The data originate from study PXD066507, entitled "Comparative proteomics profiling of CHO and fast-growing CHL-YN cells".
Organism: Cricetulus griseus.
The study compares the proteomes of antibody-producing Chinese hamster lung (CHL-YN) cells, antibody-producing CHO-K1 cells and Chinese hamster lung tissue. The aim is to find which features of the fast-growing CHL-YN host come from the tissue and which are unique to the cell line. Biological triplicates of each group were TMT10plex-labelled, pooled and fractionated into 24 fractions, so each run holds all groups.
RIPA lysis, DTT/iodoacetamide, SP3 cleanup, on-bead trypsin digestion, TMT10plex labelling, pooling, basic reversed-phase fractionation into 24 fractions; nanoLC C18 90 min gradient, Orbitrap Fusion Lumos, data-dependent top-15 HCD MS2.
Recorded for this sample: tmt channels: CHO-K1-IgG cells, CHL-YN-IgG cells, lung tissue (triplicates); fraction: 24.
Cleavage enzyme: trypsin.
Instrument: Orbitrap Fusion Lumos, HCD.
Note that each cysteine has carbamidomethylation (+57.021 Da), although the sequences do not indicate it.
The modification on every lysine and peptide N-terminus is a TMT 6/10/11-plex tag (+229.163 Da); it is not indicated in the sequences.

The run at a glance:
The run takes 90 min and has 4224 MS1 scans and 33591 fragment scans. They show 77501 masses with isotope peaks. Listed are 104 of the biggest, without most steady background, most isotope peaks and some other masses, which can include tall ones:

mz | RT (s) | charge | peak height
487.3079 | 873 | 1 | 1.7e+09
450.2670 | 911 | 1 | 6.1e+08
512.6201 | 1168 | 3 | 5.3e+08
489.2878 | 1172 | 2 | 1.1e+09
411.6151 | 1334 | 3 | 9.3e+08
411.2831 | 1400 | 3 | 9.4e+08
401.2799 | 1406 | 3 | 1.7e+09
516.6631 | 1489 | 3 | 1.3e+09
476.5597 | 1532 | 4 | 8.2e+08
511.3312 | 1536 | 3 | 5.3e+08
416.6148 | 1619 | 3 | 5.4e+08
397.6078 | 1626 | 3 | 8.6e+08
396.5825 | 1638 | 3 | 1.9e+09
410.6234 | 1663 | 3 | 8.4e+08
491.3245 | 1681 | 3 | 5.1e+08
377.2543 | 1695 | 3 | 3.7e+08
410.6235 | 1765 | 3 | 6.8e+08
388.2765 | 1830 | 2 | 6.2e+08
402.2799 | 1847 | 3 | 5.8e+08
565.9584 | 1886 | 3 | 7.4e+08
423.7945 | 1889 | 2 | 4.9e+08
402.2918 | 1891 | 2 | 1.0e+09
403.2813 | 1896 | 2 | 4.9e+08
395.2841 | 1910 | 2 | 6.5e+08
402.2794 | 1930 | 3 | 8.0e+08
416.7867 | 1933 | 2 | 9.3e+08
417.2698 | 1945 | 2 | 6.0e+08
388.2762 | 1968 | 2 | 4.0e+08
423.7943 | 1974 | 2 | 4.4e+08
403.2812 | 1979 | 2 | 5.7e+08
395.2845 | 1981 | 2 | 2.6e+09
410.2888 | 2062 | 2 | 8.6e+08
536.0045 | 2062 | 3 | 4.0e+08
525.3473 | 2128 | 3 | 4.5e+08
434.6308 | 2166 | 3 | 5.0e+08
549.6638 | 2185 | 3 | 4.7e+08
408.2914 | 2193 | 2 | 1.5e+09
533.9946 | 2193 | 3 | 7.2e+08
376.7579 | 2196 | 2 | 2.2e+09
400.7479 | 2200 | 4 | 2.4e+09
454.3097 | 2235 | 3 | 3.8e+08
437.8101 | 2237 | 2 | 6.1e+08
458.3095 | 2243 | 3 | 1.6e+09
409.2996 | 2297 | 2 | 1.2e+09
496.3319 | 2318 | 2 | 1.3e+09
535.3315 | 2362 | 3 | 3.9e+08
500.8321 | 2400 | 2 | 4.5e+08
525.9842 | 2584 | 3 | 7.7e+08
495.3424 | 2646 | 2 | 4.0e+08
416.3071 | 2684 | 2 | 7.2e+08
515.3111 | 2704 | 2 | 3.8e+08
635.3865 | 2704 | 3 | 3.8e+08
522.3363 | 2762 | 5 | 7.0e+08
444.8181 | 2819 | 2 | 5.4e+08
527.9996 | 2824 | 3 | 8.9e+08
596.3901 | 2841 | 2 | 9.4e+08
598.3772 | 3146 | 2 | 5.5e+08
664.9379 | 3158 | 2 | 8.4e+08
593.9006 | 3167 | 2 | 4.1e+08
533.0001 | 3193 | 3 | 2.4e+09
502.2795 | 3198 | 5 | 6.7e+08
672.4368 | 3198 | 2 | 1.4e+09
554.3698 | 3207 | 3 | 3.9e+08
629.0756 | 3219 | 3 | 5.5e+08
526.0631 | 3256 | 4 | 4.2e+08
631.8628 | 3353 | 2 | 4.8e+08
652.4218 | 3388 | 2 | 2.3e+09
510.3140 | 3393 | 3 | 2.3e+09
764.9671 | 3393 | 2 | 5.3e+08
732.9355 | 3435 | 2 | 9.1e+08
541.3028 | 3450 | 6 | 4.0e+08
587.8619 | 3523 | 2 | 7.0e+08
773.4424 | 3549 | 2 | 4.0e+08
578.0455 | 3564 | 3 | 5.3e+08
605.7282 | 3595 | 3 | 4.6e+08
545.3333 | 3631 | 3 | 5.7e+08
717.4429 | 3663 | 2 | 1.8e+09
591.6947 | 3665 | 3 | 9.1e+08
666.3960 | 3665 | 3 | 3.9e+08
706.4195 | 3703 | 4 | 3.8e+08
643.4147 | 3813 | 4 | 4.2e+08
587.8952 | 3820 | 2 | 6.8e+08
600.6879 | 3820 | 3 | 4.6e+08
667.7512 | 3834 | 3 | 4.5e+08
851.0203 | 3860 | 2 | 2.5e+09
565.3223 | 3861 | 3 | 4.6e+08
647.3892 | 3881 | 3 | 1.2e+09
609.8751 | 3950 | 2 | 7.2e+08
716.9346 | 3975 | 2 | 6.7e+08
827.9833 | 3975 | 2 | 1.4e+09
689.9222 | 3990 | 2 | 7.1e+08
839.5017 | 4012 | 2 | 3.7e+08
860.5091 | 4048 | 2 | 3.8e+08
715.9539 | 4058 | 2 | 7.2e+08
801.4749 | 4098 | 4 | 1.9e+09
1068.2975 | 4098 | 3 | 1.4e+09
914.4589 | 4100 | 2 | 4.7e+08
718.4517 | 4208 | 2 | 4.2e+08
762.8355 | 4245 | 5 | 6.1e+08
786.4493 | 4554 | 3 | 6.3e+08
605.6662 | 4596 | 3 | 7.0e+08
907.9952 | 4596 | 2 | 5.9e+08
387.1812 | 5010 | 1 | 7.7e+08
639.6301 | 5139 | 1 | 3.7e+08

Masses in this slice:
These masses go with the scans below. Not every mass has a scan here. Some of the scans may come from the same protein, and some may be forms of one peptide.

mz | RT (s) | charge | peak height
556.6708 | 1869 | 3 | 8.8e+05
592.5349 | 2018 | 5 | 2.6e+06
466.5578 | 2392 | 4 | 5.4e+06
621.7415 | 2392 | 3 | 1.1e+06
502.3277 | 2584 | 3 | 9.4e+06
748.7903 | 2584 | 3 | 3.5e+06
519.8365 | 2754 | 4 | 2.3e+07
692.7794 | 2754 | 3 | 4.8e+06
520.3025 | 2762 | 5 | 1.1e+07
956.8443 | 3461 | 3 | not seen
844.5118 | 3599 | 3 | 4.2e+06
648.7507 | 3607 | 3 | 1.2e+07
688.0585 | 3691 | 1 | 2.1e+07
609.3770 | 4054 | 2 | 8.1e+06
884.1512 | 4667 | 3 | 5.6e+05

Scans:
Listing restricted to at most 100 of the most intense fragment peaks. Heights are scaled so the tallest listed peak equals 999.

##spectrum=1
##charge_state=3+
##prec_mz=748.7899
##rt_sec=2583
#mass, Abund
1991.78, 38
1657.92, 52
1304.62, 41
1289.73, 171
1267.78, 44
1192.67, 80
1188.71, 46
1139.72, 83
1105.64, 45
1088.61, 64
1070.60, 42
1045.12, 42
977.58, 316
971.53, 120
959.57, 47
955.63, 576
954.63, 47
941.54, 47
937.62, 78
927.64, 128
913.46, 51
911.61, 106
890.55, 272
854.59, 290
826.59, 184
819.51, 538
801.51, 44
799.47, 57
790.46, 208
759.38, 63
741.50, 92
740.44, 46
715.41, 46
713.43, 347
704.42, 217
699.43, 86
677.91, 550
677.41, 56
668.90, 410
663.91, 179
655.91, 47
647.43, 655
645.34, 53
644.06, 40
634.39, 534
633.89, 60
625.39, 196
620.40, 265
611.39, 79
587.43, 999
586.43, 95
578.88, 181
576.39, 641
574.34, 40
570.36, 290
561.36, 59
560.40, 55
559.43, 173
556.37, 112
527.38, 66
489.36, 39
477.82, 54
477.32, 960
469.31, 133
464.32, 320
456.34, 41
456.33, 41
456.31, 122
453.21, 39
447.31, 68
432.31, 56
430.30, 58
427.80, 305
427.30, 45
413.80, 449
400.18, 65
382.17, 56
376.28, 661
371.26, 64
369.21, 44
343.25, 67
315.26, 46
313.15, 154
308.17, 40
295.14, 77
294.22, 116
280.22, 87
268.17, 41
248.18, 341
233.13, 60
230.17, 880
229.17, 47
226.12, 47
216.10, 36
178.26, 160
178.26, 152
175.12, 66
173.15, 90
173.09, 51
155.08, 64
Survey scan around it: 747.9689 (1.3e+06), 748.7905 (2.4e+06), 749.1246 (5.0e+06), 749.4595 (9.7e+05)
Assignments: y1+ +K 376.28, y2+ +T 477.32, y3+ +V 576.39, y4+ +A 647.43, y6+ +AT 819.51, y7+ +A 890.55, y8+ +S 977.58, y9+ +Q 1105.64, y10+ +S 1192.67, y11+ +P 1289.73, y15+ 1657.92, b1+ +K 587.43, b1++ 294.22, b3+ +PG 741.50, b3++ 371.26, b4+ +L 854.59, b4++ 427.80, b5+ +T 955.63, b7+ +PS 1139.72, b7++ 570.36, b8+ +Q 1267.78, b8++ 634.39, b9++ +S 677.91, b10++ +A 713.43, b12++ +AT 799.47, y6-H2O+ 801.51, y8-H2O+ 959.57, y9-NH3+ 1088.61, b5-H2O+ 937.62, b5-H2O++ 469.31, b7-H2O++ 561.36, b8-H2O++ 625.39, b9-H2O++ 668.90, b10-H2O++ 704.42, b11-NH3++ 740.44, b12-H2O++ 790.46, a1+ 559.43, a4+ 826.59, a5+ 927.64, internal PG 155.08, internal AT 173.09, internal SQ 216.10, internal PGL 268.17, internal PSQ-H2O 295.14, internal PSQ 313.15, internal PGLT 369.21, internal PSQS 400.18, intact tag 230.17
Assignment: KPGLTPSQSAATAVTK, probability 0.99
From: CTTNBP2 N-terminal like (Cttnbp2nl, G3IKU2)

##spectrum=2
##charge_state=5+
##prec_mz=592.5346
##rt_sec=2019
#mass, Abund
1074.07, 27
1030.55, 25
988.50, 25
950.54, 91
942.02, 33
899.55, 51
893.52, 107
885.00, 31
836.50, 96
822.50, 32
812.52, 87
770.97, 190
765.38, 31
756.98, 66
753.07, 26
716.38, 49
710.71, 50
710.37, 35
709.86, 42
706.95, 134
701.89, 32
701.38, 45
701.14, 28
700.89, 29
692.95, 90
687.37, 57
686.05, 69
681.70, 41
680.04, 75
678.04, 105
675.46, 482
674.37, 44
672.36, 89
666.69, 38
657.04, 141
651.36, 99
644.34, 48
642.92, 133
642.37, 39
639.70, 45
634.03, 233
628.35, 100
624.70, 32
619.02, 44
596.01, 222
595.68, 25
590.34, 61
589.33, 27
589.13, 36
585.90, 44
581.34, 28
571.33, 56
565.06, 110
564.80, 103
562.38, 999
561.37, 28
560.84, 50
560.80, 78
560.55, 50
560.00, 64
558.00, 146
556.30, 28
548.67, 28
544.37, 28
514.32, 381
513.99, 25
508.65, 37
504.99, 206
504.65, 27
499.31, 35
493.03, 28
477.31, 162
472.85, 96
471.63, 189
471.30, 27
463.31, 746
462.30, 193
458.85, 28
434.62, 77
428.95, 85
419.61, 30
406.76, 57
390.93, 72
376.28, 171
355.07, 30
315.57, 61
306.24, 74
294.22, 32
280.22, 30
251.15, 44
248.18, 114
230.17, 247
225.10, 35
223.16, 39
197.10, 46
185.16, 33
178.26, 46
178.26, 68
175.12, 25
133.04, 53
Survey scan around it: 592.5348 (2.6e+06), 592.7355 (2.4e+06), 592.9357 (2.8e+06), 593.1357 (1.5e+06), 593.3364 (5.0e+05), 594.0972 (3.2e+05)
Assignments: y1+ +K 376.28, y2+ +S 463.31, y3+ +V 562.38, y4+ +L 675.46, y5+ +H 812.52, y5++ 406.76, y6+ +S 899.55, y9++ +NNC 644.34, y10++ +M 709.86, b1++ +K 294.22, b2++ +K 472.85, b2+++ 315.57, b4++ +PE 585.90, b4+++ 390.93, b5++ +N 642.92, b5+++ 428.95, b6++ +Q 706.95, b6+++ 471.63, b7++ +Q 770.97, b7+++ 514.32, b8++ +M 836.50, b8+++ 558.00, b9++ +N 893.52, b9+++ 596.01, b10++ +N 950.54, b10+++ 634.03, b11++ +C 1030.55, b11+++ 687.37, b12++ +S 1074.07, b12+++ 716.38, y2-H2O++ 223.16, y3-H2O+ 544.37, y11-NH3++ 765.38, b9-NH3++ 885.00, b10-NH3++ 942.02, precursor-NH3^5 589.13, internal SH-CO 197.10, internal SH 225.10, internal HL 251.15, Imm-C(cam) 133.04, intact tag 230.17, precursor-NH3^5 isotope 589.33
Assignment: KKPENQQMNNCSHLVSK, probability 0.99
From: Large subunit GTPase 1 homolog (Lsg1, G3GSI7)

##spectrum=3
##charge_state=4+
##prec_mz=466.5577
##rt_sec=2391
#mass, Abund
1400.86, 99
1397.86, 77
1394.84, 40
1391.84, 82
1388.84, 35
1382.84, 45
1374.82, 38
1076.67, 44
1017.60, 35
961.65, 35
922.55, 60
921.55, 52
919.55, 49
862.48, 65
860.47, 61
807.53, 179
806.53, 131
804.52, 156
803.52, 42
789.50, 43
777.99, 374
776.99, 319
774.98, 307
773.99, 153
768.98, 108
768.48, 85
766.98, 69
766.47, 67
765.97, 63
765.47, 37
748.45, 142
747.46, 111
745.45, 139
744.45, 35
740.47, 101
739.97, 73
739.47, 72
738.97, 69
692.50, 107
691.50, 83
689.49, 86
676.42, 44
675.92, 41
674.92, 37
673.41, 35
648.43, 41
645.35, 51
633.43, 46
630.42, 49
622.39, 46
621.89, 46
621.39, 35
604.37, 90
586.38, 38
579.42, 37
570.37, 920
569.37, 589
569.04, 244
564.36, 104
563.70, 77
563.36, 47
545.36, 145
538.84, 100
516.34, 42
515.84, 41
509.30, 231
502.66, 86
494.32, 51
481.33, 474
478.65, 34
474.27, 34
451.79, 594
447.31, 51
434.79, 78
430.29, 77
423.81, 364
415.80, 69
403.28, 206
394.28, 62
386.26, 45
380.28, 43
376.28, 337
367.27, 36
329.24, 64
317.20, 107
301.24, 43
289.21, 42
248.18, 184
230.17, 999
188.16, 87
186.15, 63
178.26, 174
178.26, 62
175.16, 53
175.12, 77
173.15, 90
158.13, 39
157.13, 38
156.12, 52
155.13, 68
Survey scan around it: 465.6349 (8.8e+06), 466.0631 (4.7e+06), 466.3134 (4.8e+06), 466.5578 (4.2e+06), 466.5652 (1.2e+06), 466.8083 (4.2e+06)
Assignments: y1+ +K 376.28, y2++ +K 367.27, y3++ +L 423.81, y4+ +D 961.65, y4++ 481.33, y5+ +N(deam) 1076.67, y5++ 538.84, y6+++ +K 478.65, y7+++ +L 516.34, b1+ +S 317.20, b2+ +L 430.29, b3++ +K 394.28, b4++ +N(deam) 451.79, b5+ +D 1017.60, b5++ 509.30, a1+ 289.21, internal LKN(deam) 586.38, intact tag 230.17
Assignment: SLKN(deam)DLKK, probability 0.99
From: B-cell receptor-associated protein (Bcap31, G3HSX3)

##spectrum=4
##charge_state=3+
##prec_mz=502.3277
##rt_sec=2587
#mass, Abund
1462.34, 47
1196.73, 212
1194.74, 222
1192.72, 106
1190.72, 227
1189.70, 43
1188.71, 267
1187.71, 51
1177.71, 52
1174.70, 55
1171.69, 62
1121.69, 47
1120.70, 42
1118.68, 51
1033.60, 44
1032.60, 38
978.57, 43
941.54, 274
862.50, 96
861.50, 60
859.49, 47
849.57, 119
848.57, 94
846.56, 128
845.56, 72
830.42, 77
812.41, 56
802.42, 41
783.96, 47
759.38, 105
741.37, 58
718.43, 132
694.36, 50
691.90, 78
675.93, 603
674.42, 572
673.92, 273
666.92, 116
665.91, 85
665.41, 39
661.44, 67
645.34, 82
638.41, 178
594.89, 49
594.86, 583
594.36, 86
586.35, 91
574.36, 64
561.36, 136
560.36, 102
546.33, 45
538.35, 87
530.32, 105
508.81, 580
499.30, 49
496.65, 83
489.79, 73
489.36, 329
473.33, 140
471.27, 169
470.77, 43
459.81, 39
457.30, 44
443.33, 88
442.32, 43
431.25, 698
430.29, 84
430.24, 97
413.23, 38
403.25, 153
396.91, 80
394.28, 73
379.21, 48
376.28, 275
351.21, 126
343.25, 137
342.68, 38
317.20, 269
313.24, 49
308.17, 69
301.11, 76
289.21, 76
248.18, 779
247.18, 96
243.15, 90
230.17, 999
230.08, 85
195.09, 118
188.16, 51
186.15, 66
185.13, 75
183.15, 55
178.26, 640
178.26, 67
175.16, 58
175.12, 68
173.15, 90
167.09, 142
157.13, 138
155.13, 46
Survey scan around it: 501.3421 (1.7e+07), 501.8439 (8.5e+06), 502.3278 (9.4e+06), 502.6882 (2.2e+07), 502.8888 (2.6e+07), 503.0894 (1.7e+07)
Against scan 3, this peptide measures about 358.24 Da lighter. Recurring here: that scan's b1+, b2+, b3++ and y1+. Moved by the same mass: scan 3's y5+ to 718.43 (y4+ here).
Assignments: y1+ +K 376.28, y2+ +L 489.36, y4+ +ND 718.43, y5++ +K 538.35, y6++ +L 594.89, b1+ +S 317.20, b2+ +L 430.29, b3++ +K 394.28, b5++ +ND 508.81, a1+ 289.21, precursor-NH3+++ 496.65, intact tag 230.17
Assignment: SLKNDLK, probability 0.60 / another sequence or form, probability 0.40
From: B-cell receptor-associated protein (Bcap31, G3HSX3), if the peptide is right

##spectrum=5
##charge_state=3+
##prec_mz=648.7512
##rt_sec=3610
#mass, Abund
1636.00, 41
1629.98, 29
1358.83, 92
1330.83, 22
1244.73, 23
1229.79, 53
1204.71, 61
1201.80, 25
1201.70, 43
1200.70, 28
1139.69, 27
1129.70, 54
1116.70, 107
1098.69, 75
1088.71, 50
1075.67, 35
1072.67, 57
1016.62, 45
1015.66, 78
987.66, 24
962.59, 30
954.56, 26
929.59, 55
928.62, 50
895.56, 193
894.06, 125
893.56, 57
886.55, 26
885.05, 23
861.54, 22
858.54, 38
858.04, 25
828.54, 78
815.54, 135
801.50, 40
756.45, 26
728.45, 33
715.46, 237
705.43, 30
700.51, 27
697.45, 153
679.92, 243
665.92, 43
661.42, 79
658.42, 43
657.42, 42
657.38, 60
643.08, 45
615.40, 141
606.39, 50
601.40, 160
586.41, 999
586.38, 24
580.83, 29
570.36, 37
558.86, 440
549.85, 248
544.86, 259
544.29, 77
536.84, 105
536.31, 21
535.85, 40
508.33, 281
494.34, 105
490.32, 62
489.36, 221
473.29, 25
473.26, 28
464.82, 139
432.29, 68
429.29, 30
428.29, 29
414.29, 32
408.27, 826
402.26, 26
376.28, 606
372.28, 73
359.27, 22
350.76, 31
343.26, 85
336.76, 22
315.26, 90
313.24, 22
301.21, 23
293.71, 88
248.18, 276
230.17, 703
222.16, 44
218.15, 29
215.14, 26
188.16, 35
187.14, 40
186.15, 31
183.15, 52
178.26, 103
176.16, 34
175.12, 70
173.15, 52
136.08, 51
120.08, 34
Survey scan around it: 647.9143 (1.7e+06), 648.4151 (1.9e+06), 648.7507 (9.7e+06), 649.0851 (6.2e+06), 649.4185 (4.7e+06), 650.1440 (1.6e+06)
Assignments: y1+ +K 376.28, y2+ +L 489.36, y3+ +P 586.41, y3++ 293.71, y4+ +E 715.46, y5+ +L 828.54, y6+ +T 929.59, y7+ +S 1016.62, y8+ +I 1129.70, y9+ +D 1244.73, y10++ +K 801.50, b1+ +L 343.26, b2+ +K 700.51, b2++ 350.76, b3+ +D 815.54, b3++ 408.27, b4+ +I 928.62, b4++ 464.82, b5+ +S 1015.66, b5++ 508.33, b6+ +T 1116.70, b6++ 558.86, b7+ +L 1229.79, b7++ 615.40, b8+ +E 1358.83, b8++ 679.92, b9++ +P 728.45, y4-H2O+ 697.45, b6-H2O+ 1098.69, b6-H2O++ 549.85, b7-H2O++ 606.39, a1+ 315.26, a5+ 987.66, a6+ 1088.71, a7+ 1201.80, a8+ 1330.83, internal TL-CO 187.14, internal TL 215.14, internal KD 473.29, intact tag 230.17
Assignment: LKDISTLEPLK, probability 0.50 / IKDLSTIEPLK, probability 0.50
I/L variants: identical fragment masses.
From: Acidic leucine-rich nuclear phosphoprotein 32 family member (Anp32b, A0A8C2LFU1)

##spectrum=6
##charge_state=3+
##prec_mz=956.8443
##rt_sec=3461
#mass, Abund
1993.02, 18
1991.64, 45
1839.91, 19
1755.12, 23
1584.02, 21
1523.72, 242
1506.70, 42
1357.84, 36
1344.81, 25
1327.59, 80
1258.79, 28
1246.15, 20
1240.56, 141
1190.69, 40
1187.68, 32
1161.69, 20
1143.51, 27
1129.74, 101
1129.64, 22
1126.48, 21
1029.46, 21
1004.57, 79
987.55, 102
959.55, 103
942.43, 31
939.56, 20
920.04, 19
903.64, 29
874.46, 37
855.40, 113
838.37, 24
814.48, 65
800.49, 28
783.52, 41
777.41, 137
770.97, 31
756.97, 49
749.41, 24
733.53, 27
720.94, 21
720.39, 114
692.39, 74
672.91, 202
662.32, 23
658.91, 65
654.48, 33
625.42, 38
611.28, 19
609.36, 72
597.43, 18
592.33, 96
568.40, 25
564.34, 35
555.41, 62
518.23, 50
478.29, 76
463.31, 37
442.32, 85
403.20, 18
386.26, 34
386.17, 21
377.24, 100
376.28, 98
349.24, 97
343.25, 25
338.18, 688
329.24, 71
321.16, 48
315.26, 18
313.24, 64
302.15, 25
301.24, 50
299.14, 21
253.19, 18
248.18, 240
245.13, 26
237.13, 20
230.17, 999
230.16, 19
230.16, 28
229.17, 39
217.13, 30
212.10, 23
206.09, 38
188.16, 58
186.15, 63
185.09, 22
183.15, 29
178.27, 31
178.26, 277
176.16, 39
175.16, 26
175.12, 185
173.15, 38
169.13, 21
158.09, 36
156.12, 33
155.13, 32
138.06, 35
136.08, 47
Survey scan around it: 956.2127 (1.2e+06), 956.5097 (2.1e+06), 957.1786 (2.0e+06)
Assignments: y1+ +R 175.12, y2+ +Y 338.18, y5+ +GTD 611.28, y7+ +PF 855.40, y8+ +S 942.43, y9+ +S 1029.46, y10+ +N 1143.51, y11+ +P 1240.56, y12+ +S 1327.59, y14+ +PV 1523.72, y21++ 1246.15, b1+ +F 377.24, b2+ +T 478.29, b3+ +N 592.33, b4+ +Q 720.39, b5+ +G 777.41, b6+ +P 874.46, b7+ +I 987.55, b8+ +K 1344.81, b8++ 672.91, b10++ +PV 770.97, b11++ +S 814.48, b13++ +PN 920.04, y1-NH3+ 158.09, y2-NH3+ 321.16, y7-NH3+ 838.37, y10-NH3+ 1126.48, a1+ 349.24, a3+ 564.34, a4+ 692.39, a5+ 749.41, a7+ 959.55, internal SP 185.09, internal PN 212.10, internal PF-CO 217.13, internal PF 245.13, internal SPN 299.14, internal PFG 302.15, internal SPNS 386.17, internal PFGT 403.20, internal PFGTD 518.23, internal PIK 568.40, internal GPIK 625.42, Imm-Y 136.08, intact tag 230.17
Assignment: FTNQGPIKPVSPNSSPFGTDYR picked at isotope +1, probability 0.99
From: CTTNBP2 N-terminal like (Cttnbp2nl, G3IKU2)

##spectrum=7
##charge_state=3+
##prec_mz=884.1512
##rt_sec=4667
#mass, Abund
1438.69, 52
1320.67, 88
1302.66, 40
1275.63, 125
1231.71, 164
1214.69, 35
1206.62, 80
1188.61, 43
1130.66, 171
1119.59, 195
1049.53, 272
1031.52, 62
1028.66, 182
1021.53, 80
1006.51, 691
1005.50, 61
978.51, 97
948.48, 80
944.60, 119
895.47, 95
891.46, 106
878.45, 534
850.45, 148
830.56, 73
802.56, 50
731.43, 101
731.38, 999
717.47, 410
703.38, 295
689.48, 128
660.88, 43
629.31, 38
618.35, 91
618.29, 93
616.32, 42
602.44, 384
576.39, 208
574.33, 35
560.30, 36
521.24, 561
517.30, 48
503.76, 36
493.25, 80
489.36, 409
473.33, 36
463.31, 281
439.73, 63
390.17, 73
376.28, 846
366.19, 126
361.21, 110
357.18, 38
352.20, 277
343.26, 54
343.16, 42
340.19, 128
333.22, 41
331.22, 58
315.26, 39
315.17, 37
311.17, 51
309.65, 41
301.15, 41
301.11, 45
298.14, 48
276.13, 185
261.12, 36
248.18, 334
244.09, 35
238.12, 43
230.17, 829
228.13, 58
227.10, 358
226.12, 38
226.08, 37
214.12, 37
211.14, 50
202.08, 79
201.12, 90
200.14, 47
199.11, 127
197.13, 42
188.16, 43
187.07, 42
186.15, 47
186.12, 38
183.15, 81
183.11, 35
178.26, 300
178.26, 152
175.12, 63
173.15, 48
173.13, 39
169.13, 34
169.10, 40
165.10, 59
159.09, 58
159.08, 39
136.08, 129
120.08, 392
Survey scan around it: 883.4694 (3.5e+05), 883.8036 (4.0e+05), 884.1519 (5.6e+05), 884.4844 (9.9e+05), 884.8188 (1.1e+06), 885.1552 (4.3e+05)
Assignments: y1+ +K 376.28, y2+ +L 489.36, y3+ +L 602.44, y4+ +D 717.47, y5+ +L 830.56, y6+ +N 944.60, y8+ +GE 1130.66, y9+ +T 1231.71, b1+ +M 361.21, b2+ +C 521.24, b3+ +P 618.29, b4+ +I 731.38, b5+ +F 878.45, b6+ +Q 1006.51, b7+ +I 1119.59, b8+ +S 1206.62, b9+ +N 1320.67, y9-NH3+ 1214.69, b8-H2O+ 1188.61, b9-H2O+ 1302.66, a1+ 333.22, a2+ 493.25, a4+ 703.38, a5+ 850.45, a6+ 978.51, internal TG 159.08, internal IS-CO 173.13, internal IS-H2O 183.11, internal PI-CO 183.15, internal NV-CO 186.12, internal GE 187.07, internal NL-CO 200.14, internal IS 201.12, internal SN 202.08, internal PI 211.14, internal NV 214.12, internal EN-H2O 226.08, internal NL 228.13, internal EN 244.09, internal FQ 276.13, internal GEN 301.11, internal SNV 301.15, internal ISN 315.17, internal NLD 343.16, internal ENL 357.18, Imm-F 120.08, intact tag 230.17
Assignment: MCPIFQISNVTGENLDLLK, probability 0.99
From: GTP-binding protein 1 (Gtpbp1, A0A8C2MJ36)
Further peaks fit a co-eluting peptide: TWTLCGTPEYLAPEIILSK, 3+, precursor 884.16. Ions: y2+ 463.31, b2+ 517.30, y3+ 576.39, b3+ 618.35, y4+ 689.48, b4+ 731.43, y5+ 802.56, b5+ 891.46, b6+ 948.48, y7+ 1028.66, b7+ 1049.53, b9+ 1275.63, b10+ 1438.69

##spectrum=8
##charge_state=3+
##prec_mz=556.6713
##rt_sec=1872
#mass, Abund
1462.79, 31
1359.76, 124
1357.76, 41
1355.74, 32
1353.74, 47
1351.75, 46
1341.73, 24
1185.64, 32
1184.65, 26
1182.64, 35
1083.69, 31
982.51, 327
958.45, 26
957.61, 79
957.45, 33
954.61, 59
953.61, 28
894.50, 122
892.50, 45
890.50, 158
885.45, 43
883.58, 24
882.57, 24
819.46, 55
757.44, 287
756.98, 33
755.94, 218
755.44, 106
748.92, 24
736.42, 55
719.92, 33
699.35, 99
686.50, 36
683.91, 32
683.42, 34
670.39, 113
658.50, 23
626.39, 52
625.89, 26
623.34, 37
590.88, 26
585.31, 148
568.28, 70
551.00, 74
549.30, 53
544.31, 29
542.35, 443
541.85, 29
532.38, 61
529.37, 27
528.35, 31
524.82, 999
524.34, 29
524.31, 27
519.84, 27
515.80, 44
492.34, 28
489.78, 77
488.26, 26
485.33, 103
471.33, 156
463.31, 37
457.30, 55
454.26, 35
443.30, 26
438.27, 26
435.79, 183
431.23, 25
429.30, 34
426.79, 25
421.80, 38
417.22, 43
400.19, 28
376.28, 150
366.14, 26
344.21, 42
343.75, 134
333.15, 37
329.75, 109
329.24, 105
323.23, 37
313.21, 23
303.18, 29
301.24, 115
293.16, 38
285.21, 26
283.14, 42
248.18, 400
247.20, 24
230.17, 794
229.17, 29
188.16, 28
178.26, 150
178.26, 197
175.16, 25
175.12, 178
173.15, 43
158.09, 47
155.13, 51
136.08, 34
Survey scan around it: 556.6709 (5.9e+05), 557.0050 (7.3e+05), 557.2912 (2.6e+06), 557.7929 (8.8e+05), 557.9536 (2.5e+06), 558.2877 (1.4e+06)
Assignments: y1+ +R 175.12, y2+ +Q 303.18, y3+ +N 417.22, y4+ +A 488.26, y5+ +P 585.31, y5++ 293.16, y6+ +N 699.35, y8+ +SV 885.45, y9+ +P 982.51, y10++ +K 670.39, b1+ +V 329.24, b2+ +K 686.50, b2++ 343.75, b4++ +PS 435.79, b5++ +V 485.33, b6+ +N 1083.69, b6++ 542.35, b7++ +P 590.88, b8++ +A 626.39, b9++ +N 683.42, y1-NH3+ 158.09, y3-NH3+ 400.19, y5-NH3+ 568.28, b4-H2O++ 426.79, a1+ 301.24, a2+ 658.50, precursor-NH3+++ 551.00, internal NPA 283.14, intact tag 230.17
Assignment: VKPSVNPANQR, probability 0.99
From: Cyclic AMP-dependent transcription factor ATF-6 alpha isoform X2 (Atf6, A0A9J7JJE8)

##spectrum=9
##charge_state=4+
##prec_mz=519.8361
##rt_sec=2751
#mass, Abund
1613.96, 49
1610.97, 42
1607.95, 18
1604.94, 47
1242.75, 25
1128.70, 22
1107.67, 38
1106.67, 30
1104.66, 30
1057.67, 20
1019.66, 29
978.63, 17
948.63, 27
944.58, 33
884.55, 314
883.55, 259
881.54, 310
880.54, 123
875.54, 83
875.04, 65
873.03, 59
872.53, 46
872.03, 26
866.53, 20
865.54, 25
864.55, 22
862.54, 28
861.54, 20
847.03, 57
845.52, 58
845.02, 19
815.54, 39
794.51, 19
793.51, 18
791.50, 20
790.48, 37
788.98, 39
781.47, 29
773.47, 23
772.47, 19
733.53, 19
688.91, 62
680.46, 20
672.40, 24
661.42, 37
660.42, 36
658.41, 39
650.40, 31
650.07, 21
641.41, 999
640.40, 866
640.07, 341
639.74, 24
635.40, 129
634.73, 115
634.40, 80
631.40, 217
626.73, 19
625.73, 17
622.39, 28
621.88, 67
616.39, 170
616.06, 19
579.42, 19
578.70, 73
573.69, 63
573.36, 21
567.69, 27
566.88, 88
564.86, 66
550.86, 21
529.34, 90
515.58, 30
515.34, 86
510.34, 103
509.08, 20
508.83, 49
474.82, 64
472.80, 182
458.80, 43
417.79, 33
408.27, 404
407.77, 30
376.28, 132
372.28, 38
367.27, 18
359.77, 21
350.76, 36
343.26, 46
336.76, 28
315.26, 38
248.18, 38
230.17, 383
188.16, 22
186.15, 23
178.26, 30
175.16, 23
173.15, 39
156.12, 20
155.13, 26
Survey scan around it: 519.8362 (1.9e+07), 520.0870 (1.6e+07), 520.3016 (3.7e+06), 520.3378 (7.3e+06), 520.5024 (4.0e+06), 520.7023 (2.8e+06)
Assignments: y1+ +K 376.28, y2+ +K 733.53, y2++ 367.27, y3++ +T 417.79, y4+ +N 948.63, y4++ 474.82, y5+ +A 1019.66, y5++ 510.34, y6++ +L 566.88, y7++ +E 631.40, y8++ +D 688.91, y9+++ +K 578.70, b1+ +L 343.26, b2++ +K 350.76, b3+ +D 815.54, b3++ 408.27, b4+ +E 944.58, b4++ 472.80, b5+ +L 1057.67, b5++ 529.34, b6+ +A 1128.70, b6++ 564.86, b7+ +N 1242.75, b7++ 621.88, b8++ +T 672.40, b9+++ +K 567.69, y7-H2O++ 622.39, a1+ 315.26, precursor-H2O++++ 515.34, precursor-NH3++++ 515.58, intact tag 230.17
Assignment: LKDELANTKK, probability 0.99
From: B-cell receptor-associated protein (Bcap31, G3HSX3)

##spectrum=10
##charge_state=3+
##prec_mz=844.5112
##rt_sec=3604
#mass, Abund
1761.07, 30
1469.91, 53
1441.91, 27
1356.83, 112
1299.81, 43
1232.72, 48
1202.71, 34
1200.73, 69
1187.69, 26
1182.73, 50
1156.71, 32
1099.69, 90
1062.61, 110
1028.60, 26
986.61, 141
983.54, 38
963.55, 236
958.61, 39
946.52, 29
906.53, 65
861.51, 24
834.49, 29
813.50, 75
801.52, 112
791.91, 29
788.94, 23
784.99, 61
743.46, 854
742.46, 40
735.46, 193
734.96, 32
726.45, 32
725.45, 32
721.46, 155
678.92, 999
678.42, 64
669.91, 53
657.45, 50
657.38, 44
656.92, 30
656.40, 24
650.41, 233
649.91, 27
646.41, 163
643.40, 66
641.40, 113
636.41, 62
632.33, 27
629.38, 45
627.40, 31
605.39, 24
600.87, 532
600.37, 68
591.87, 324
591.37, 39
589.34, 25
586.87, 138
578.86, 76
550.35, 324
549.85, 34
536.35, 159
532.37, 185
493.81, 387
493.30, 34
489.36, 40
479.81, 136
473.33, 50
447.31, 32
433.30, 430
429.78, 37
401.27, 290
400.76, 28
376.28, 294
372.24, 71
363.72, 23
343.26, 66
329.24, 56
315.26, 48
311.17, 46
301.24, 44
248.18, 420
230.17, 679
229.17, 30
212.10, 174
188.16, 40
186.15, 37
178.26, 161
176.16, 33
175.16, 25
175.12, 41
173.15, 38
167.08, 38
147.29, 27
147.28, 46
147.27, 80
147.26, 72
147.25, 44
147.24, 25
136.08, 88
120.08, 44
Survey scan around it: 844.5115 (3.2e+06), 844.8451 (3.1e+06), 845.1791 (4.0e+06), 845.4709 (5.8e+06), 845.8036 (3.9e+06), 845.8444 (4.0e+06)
Assignments: y1+ +K 376.28, y2+ +G 433.30, y3+ +V 532.37, y4+ +N 646.41, y5+ +P 743.46, y5++ 372.24, y6+ +Y 906.53, y7+ +G 963.55, y8+ +V 1062.61, y10+ +GL 1232.72, b1+ +V 329.24, b3+ +KD 801.52, b3++ 401.27, b4++ +G 429.78, b5+ +Q 986.61, b5++ 493.81, b6+ +L 1099.69, b6++ 550.35, b7+ +T 1200.73, b7++ 600.87, b8+ +V 1299.81, b8++ 650.41, b9+ +G 1356.83, b9++ 678.92, b10+ +L 1469.91, b10++ 735.46, b11++ +V 784.99, b12++ +G 813.50, y4-NH3+ 629.38, y5-NH3++ 363.72, y7-NH3+ 946.52, b7-H2O+ 1182.73, b7-H2O++ 591.87, b8-H2O++ 641.40, b9-H2O++ 669.91, a1+ 301.24, a5+ 958.61, a10+ 1441.91, internal PN 212.10, internal PNV 311.17, Imm-Y 136.08, intact tag 230.17
Assignment: VKDGQLTVGLVGYPNVGK, probability 0.99
From: Large subunit GTPase 1 homolog (Lsg1, G3GSI7)

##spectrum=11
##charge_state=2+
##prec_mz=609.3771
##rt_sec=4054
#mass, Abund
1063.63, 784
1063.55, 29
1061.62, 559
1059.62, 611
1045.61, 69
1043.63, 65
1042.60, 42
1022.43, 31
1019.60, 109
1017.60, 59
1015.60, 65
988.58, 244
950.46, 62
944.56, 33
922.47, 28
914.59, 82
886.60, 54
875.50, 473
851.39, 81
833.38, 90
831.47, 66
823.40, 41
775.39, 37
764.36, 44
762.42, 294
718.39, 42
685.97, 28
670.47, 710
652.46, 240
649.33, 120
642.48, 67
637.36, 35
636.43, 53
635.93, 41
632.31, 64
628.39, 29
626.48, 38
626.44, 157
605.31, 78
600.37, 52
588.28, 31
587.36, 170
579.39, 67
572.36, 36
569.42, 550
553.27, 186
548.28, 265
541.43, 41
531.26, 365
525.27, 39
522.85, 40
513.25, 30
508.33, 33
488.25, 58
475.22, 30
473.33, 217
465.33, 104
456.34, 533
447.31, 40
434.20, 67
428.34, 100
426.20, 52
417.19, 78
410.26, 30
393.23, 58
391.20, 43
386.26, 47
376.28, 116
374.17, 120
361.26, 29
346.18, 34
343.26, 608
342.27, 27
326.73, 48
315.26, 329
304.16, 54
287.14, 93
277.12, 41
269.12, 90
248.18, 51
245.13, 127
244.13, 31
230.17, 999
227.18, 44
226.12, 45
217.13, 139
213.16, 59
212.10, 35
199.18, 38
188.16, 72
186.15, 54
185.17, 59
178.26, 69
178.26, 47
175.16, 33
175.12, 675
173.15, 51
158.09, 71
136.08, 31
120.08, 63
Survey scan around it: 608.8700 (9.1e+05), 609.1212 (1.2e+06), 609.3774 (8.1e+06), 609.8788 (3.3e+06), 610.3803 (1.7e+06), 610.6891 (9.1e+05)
Assignments: y1+ +R 175.12, y2+ +E 304.16, y4+ +PF 548.28, y5+ +T 649.33, y6+ +L 762.42, y7+ +I 875.50, b1+ +L 343.26, b2+ +I 456.34, b3+ +L 569.42, b4+ +T 670.47, b6+ +PF 914.59, b7+ +E 1043.63, y1-NH3+ 158.09, y2-NH3+ 287.14, y3-NH3+ 434.20, y4-NH3+ 531.26, y5-NH3+ 632.31, b4-H2O+ 652.46, a1+ 315.26, a2+ 428.34, a3+ 541.43, a4+ 642.48, a6+ 886.60, precursor-H2O++ 600.37, internal IL-CO 199.18, internal PF-CO 217.13, internal IL 227.18, internal PF 245.13, internal FE 277.12, internal TPF 346.18, internal PFE 374.17, internal TPFE 475.22, Imm-F 120.08, intact tag 230.17
Assignment: LILTPFER, probability 0.99
From: Large subunit GTPase 1 homolog (Lsg1, G3GSI7)

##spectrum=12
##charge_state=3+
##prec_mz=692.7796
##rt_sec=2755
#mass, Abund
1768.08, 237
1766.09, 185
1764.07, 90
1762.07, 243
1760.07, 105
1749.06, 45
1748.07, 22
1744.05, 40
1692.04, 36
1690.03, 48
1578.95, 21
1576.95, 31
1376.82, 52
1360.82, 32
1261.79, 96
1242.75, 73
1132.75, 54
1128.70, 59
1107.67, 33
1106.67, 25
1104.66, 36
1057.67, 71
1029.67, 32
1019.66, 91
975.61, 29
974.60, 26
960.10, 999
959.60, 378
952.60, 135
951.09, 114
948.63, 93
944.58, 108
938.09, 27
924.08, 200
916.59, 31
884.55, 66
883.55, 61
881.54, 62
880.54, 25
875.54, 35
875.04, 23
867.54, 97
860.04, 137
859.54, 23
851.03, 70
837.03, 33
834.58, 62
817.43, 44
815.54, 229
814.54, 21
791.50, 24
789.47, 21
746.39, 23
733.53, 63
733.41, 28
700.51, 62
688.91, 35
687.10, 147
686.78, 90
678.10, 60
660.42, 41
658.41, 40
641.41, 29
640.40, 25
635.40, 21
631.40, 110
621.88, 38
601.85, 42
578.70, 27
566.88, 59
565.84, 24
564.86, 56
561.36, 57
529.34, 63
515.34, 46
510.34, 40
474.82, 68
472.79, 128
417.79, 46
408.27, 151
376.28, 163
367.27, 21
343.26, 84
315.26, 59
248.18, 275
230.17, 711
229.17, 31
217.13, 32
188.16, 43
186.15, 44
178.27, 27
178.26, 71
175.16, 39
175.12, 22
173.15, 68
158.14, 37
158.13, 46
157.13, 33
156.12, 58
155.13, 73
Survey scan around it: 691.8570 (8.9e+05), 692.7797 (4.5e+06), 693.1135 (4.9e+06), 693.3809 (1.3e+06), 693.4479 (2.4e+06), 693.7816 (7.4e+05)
The same neutral mass as scan 9, at another charge and at about the same time. Recurring here: scan 9's y4+, y4++, y5+, y5++, y6++, y7++, y8++ and y9+++.
Assignments: y1+ +K 376.28, y2+ +K 733.53, y2++ 367.27, y3+ +T 834.58, y3++ 417.79, y4+ +N 948.63, y4++ 474.82, y5+ +A 1019.66, y5++ 510.34, y6+ +L 1132.75, y6++ 566.88, y7+ +E 1261.79, y7++ 631.40, y8+ +D 1376.82, y8++ 688.91, y9++ +K 867.54, y9+++ 578.70, b1+ +L 343.26, b2+ +K 700.51, b3+ +D 815.54, b3++ 408.27, b4+ +E 944.58, b4++ 472.79, b5+ +L 1057.67, b5++ 529.34, b6+ +A 1128.70, b6++ 564.86, b7+ +N 1242.75, b7++ 621.88, b9++ +TK 851.03, a1+ 315.26, a4+ 916.59, a5+ 1029.67, precursor-H2O+++ 686.78, precursor-NH3+++ 687.10, intact tag 230.17
Assignment: LKDELANTKK, probability 0.99
From: B-cell receptor-associated protein (Bcap31, G3HSX3)

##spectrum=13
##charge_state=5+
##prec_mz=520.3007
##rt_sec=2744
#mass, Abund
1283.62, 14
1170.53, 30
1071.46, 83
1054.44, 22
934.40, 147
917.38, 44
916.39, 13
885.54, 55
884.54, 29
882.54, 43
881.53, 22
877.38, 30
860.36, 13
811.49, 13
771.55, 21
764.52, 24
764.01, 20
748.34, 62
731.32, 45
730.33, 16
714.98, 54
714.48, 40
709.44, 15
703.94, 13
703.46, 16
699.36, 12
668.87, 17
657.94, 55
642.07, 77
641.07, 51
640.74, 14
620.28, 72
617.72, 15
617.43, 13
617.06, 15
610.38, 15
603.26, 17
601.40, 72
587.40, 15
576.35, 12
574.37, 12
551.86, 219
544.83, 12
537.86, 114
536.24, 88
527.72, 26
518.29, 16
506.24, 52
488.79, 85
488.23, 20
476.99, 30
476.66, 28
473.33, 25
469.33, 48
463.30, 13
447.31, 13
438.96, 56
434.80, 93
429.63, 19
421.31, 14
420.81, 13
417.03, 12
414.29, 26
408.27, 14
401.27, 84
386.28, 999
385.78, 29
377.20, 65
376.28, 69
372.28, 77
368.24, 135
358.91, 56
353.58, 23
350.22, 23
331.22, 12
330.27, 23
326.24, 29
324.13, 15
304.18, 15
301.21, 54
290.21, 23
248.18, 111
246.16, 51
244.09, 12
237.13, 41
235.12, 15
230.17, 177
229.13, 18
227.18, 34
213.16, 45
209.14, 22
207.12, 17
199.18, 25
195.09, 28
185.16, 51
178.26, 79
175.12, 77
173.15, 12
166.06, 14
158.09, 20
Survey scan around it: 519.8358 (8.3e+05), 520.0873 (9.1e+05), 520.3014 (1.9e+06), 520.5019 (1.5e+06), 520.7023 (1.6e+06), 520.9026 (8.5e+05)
Assignments: y1+ +R 175.12, y2+ +A 246.16, y3+ +M 377.20, y4+ +E 506.24, y5+ +N 620.28, y6+ +Q 748.34, y7+ +E 877.38, y8+ +G 934.40, y9+ +H 1071.46, y9++ 536.24, y10+ +V 1170.53, y11+ +L 1283.62, b1+ +A 301.21, b2+ +L 414.29, b3+ +K 771.55, b3++ 386.28, b4++ +P 434.80, b6++ +PH 551.86, b6+++ 368.24, b7++ +V 601.40, b7+++ 401.27, b8++ +I 657.94, b8+++ 438.96, b9++ +L 714.48, b9+++ 476.66, b10++ +V 764.01, b12+++ +HG 574.37, y1-NH3+ 158.09, y2-NH3+ 229.13, y4-H2O+ 488.23, y5-NH3+ 603.26, y6-H2O+ 730.33, y6-NH3+ 731.32, y7-NH3+ 860.36, y8-H2O+ 916.39, y8-NH3+ 917.38, y9-NH3+ 1054.44, y9-NH3++ 527.72, internal VI-CO 185.16, internal HG 195.09, internal IL-CO 199.18, internal PH-CO 207.12, internal HV-CO 209.14, internal VI 213.16, internal IL 227.18, internal PH 235.12, internal HV 237.13, internal NE 244.09, internal HGE 324.13, internal VIL 326.24, internal HVI 350.22, internal HVIL 463.30, intact tag 230.17, b9+++ isotope 476.99, b9++ isotope 714.98, b10++ isotope 764.52
Assignment: ALKPPHVILVHGEQNEMAR, probability 0.99
From: Cleavage and polyadenylation specificity factor subunit 3 (Cpsf3, A0A8C2LYA8)

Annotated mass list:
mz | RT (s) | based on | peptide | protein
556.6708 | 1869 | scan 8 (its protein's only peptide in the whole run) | VKPSVNPANQR | Atf6 (rests on one peptide)
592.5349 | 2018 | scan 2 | KKPENQQMNNCSHLVSK | Lsg1
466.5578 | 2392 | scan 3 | SLKN(deam)DLKK | Bcap31
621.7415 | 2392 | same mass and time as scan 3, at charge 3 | SLKN(deam)DLKK | Bcap31
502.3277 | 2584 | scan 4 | SLKNDLK (uncertain) | Bcap31, if the peptide is right
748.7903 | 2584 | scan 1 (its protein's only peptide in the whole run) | KPGLTPSQSAATAVTK | Cttnbp2nl (rests on one peptide)
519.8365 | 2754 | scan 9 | LKDELANTKK | Bcap31
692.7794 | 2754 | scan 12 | LKDELANTKK | Bcap31
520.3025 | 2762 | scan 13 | ALKPPHVILVHGEQNEMAR | Cpsf3
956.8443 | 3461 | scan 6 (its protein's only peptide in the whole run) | FTNQGPIKPVSPNSSPFGTDYR picked at isotope +1 | Cttnbp2nl (rests on one peptide)
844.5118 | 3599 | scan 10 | VKDGQLTVGLVGYPNVGK | Lsg1
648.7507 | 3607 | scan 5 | LKDISTLEPLK (I or L uncertain) | Anp32b
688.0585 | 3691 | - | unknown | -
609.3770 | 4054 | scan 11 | LILTPFER | Lsg1
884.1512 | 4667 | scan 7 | MCPIFQISNVTGENLDLLK | Gtpbp1

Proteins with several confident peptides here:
- Scans 1 and 6: 2 peptides of CTTNBP2 N-terminal like (Cttnbp2nl, G3IKU2). These scans cover residues 512-533 and 585-600 of its 638 residues.
- Scans 2, 10 and 11: 3 peptides of Large subunit GTPase 1 homolog (Lsg1, G3GSI7). These scans cover residues 152-159, 340-356 and 372-389 of its 648 residues.
- Scans 3, 9 and 12: 2 peptides of B-cell receptor-associated protein (Bcap31, G3HSX3). These scans cover residues 182-199 of its 245 residues. Scan 4 may belong here too.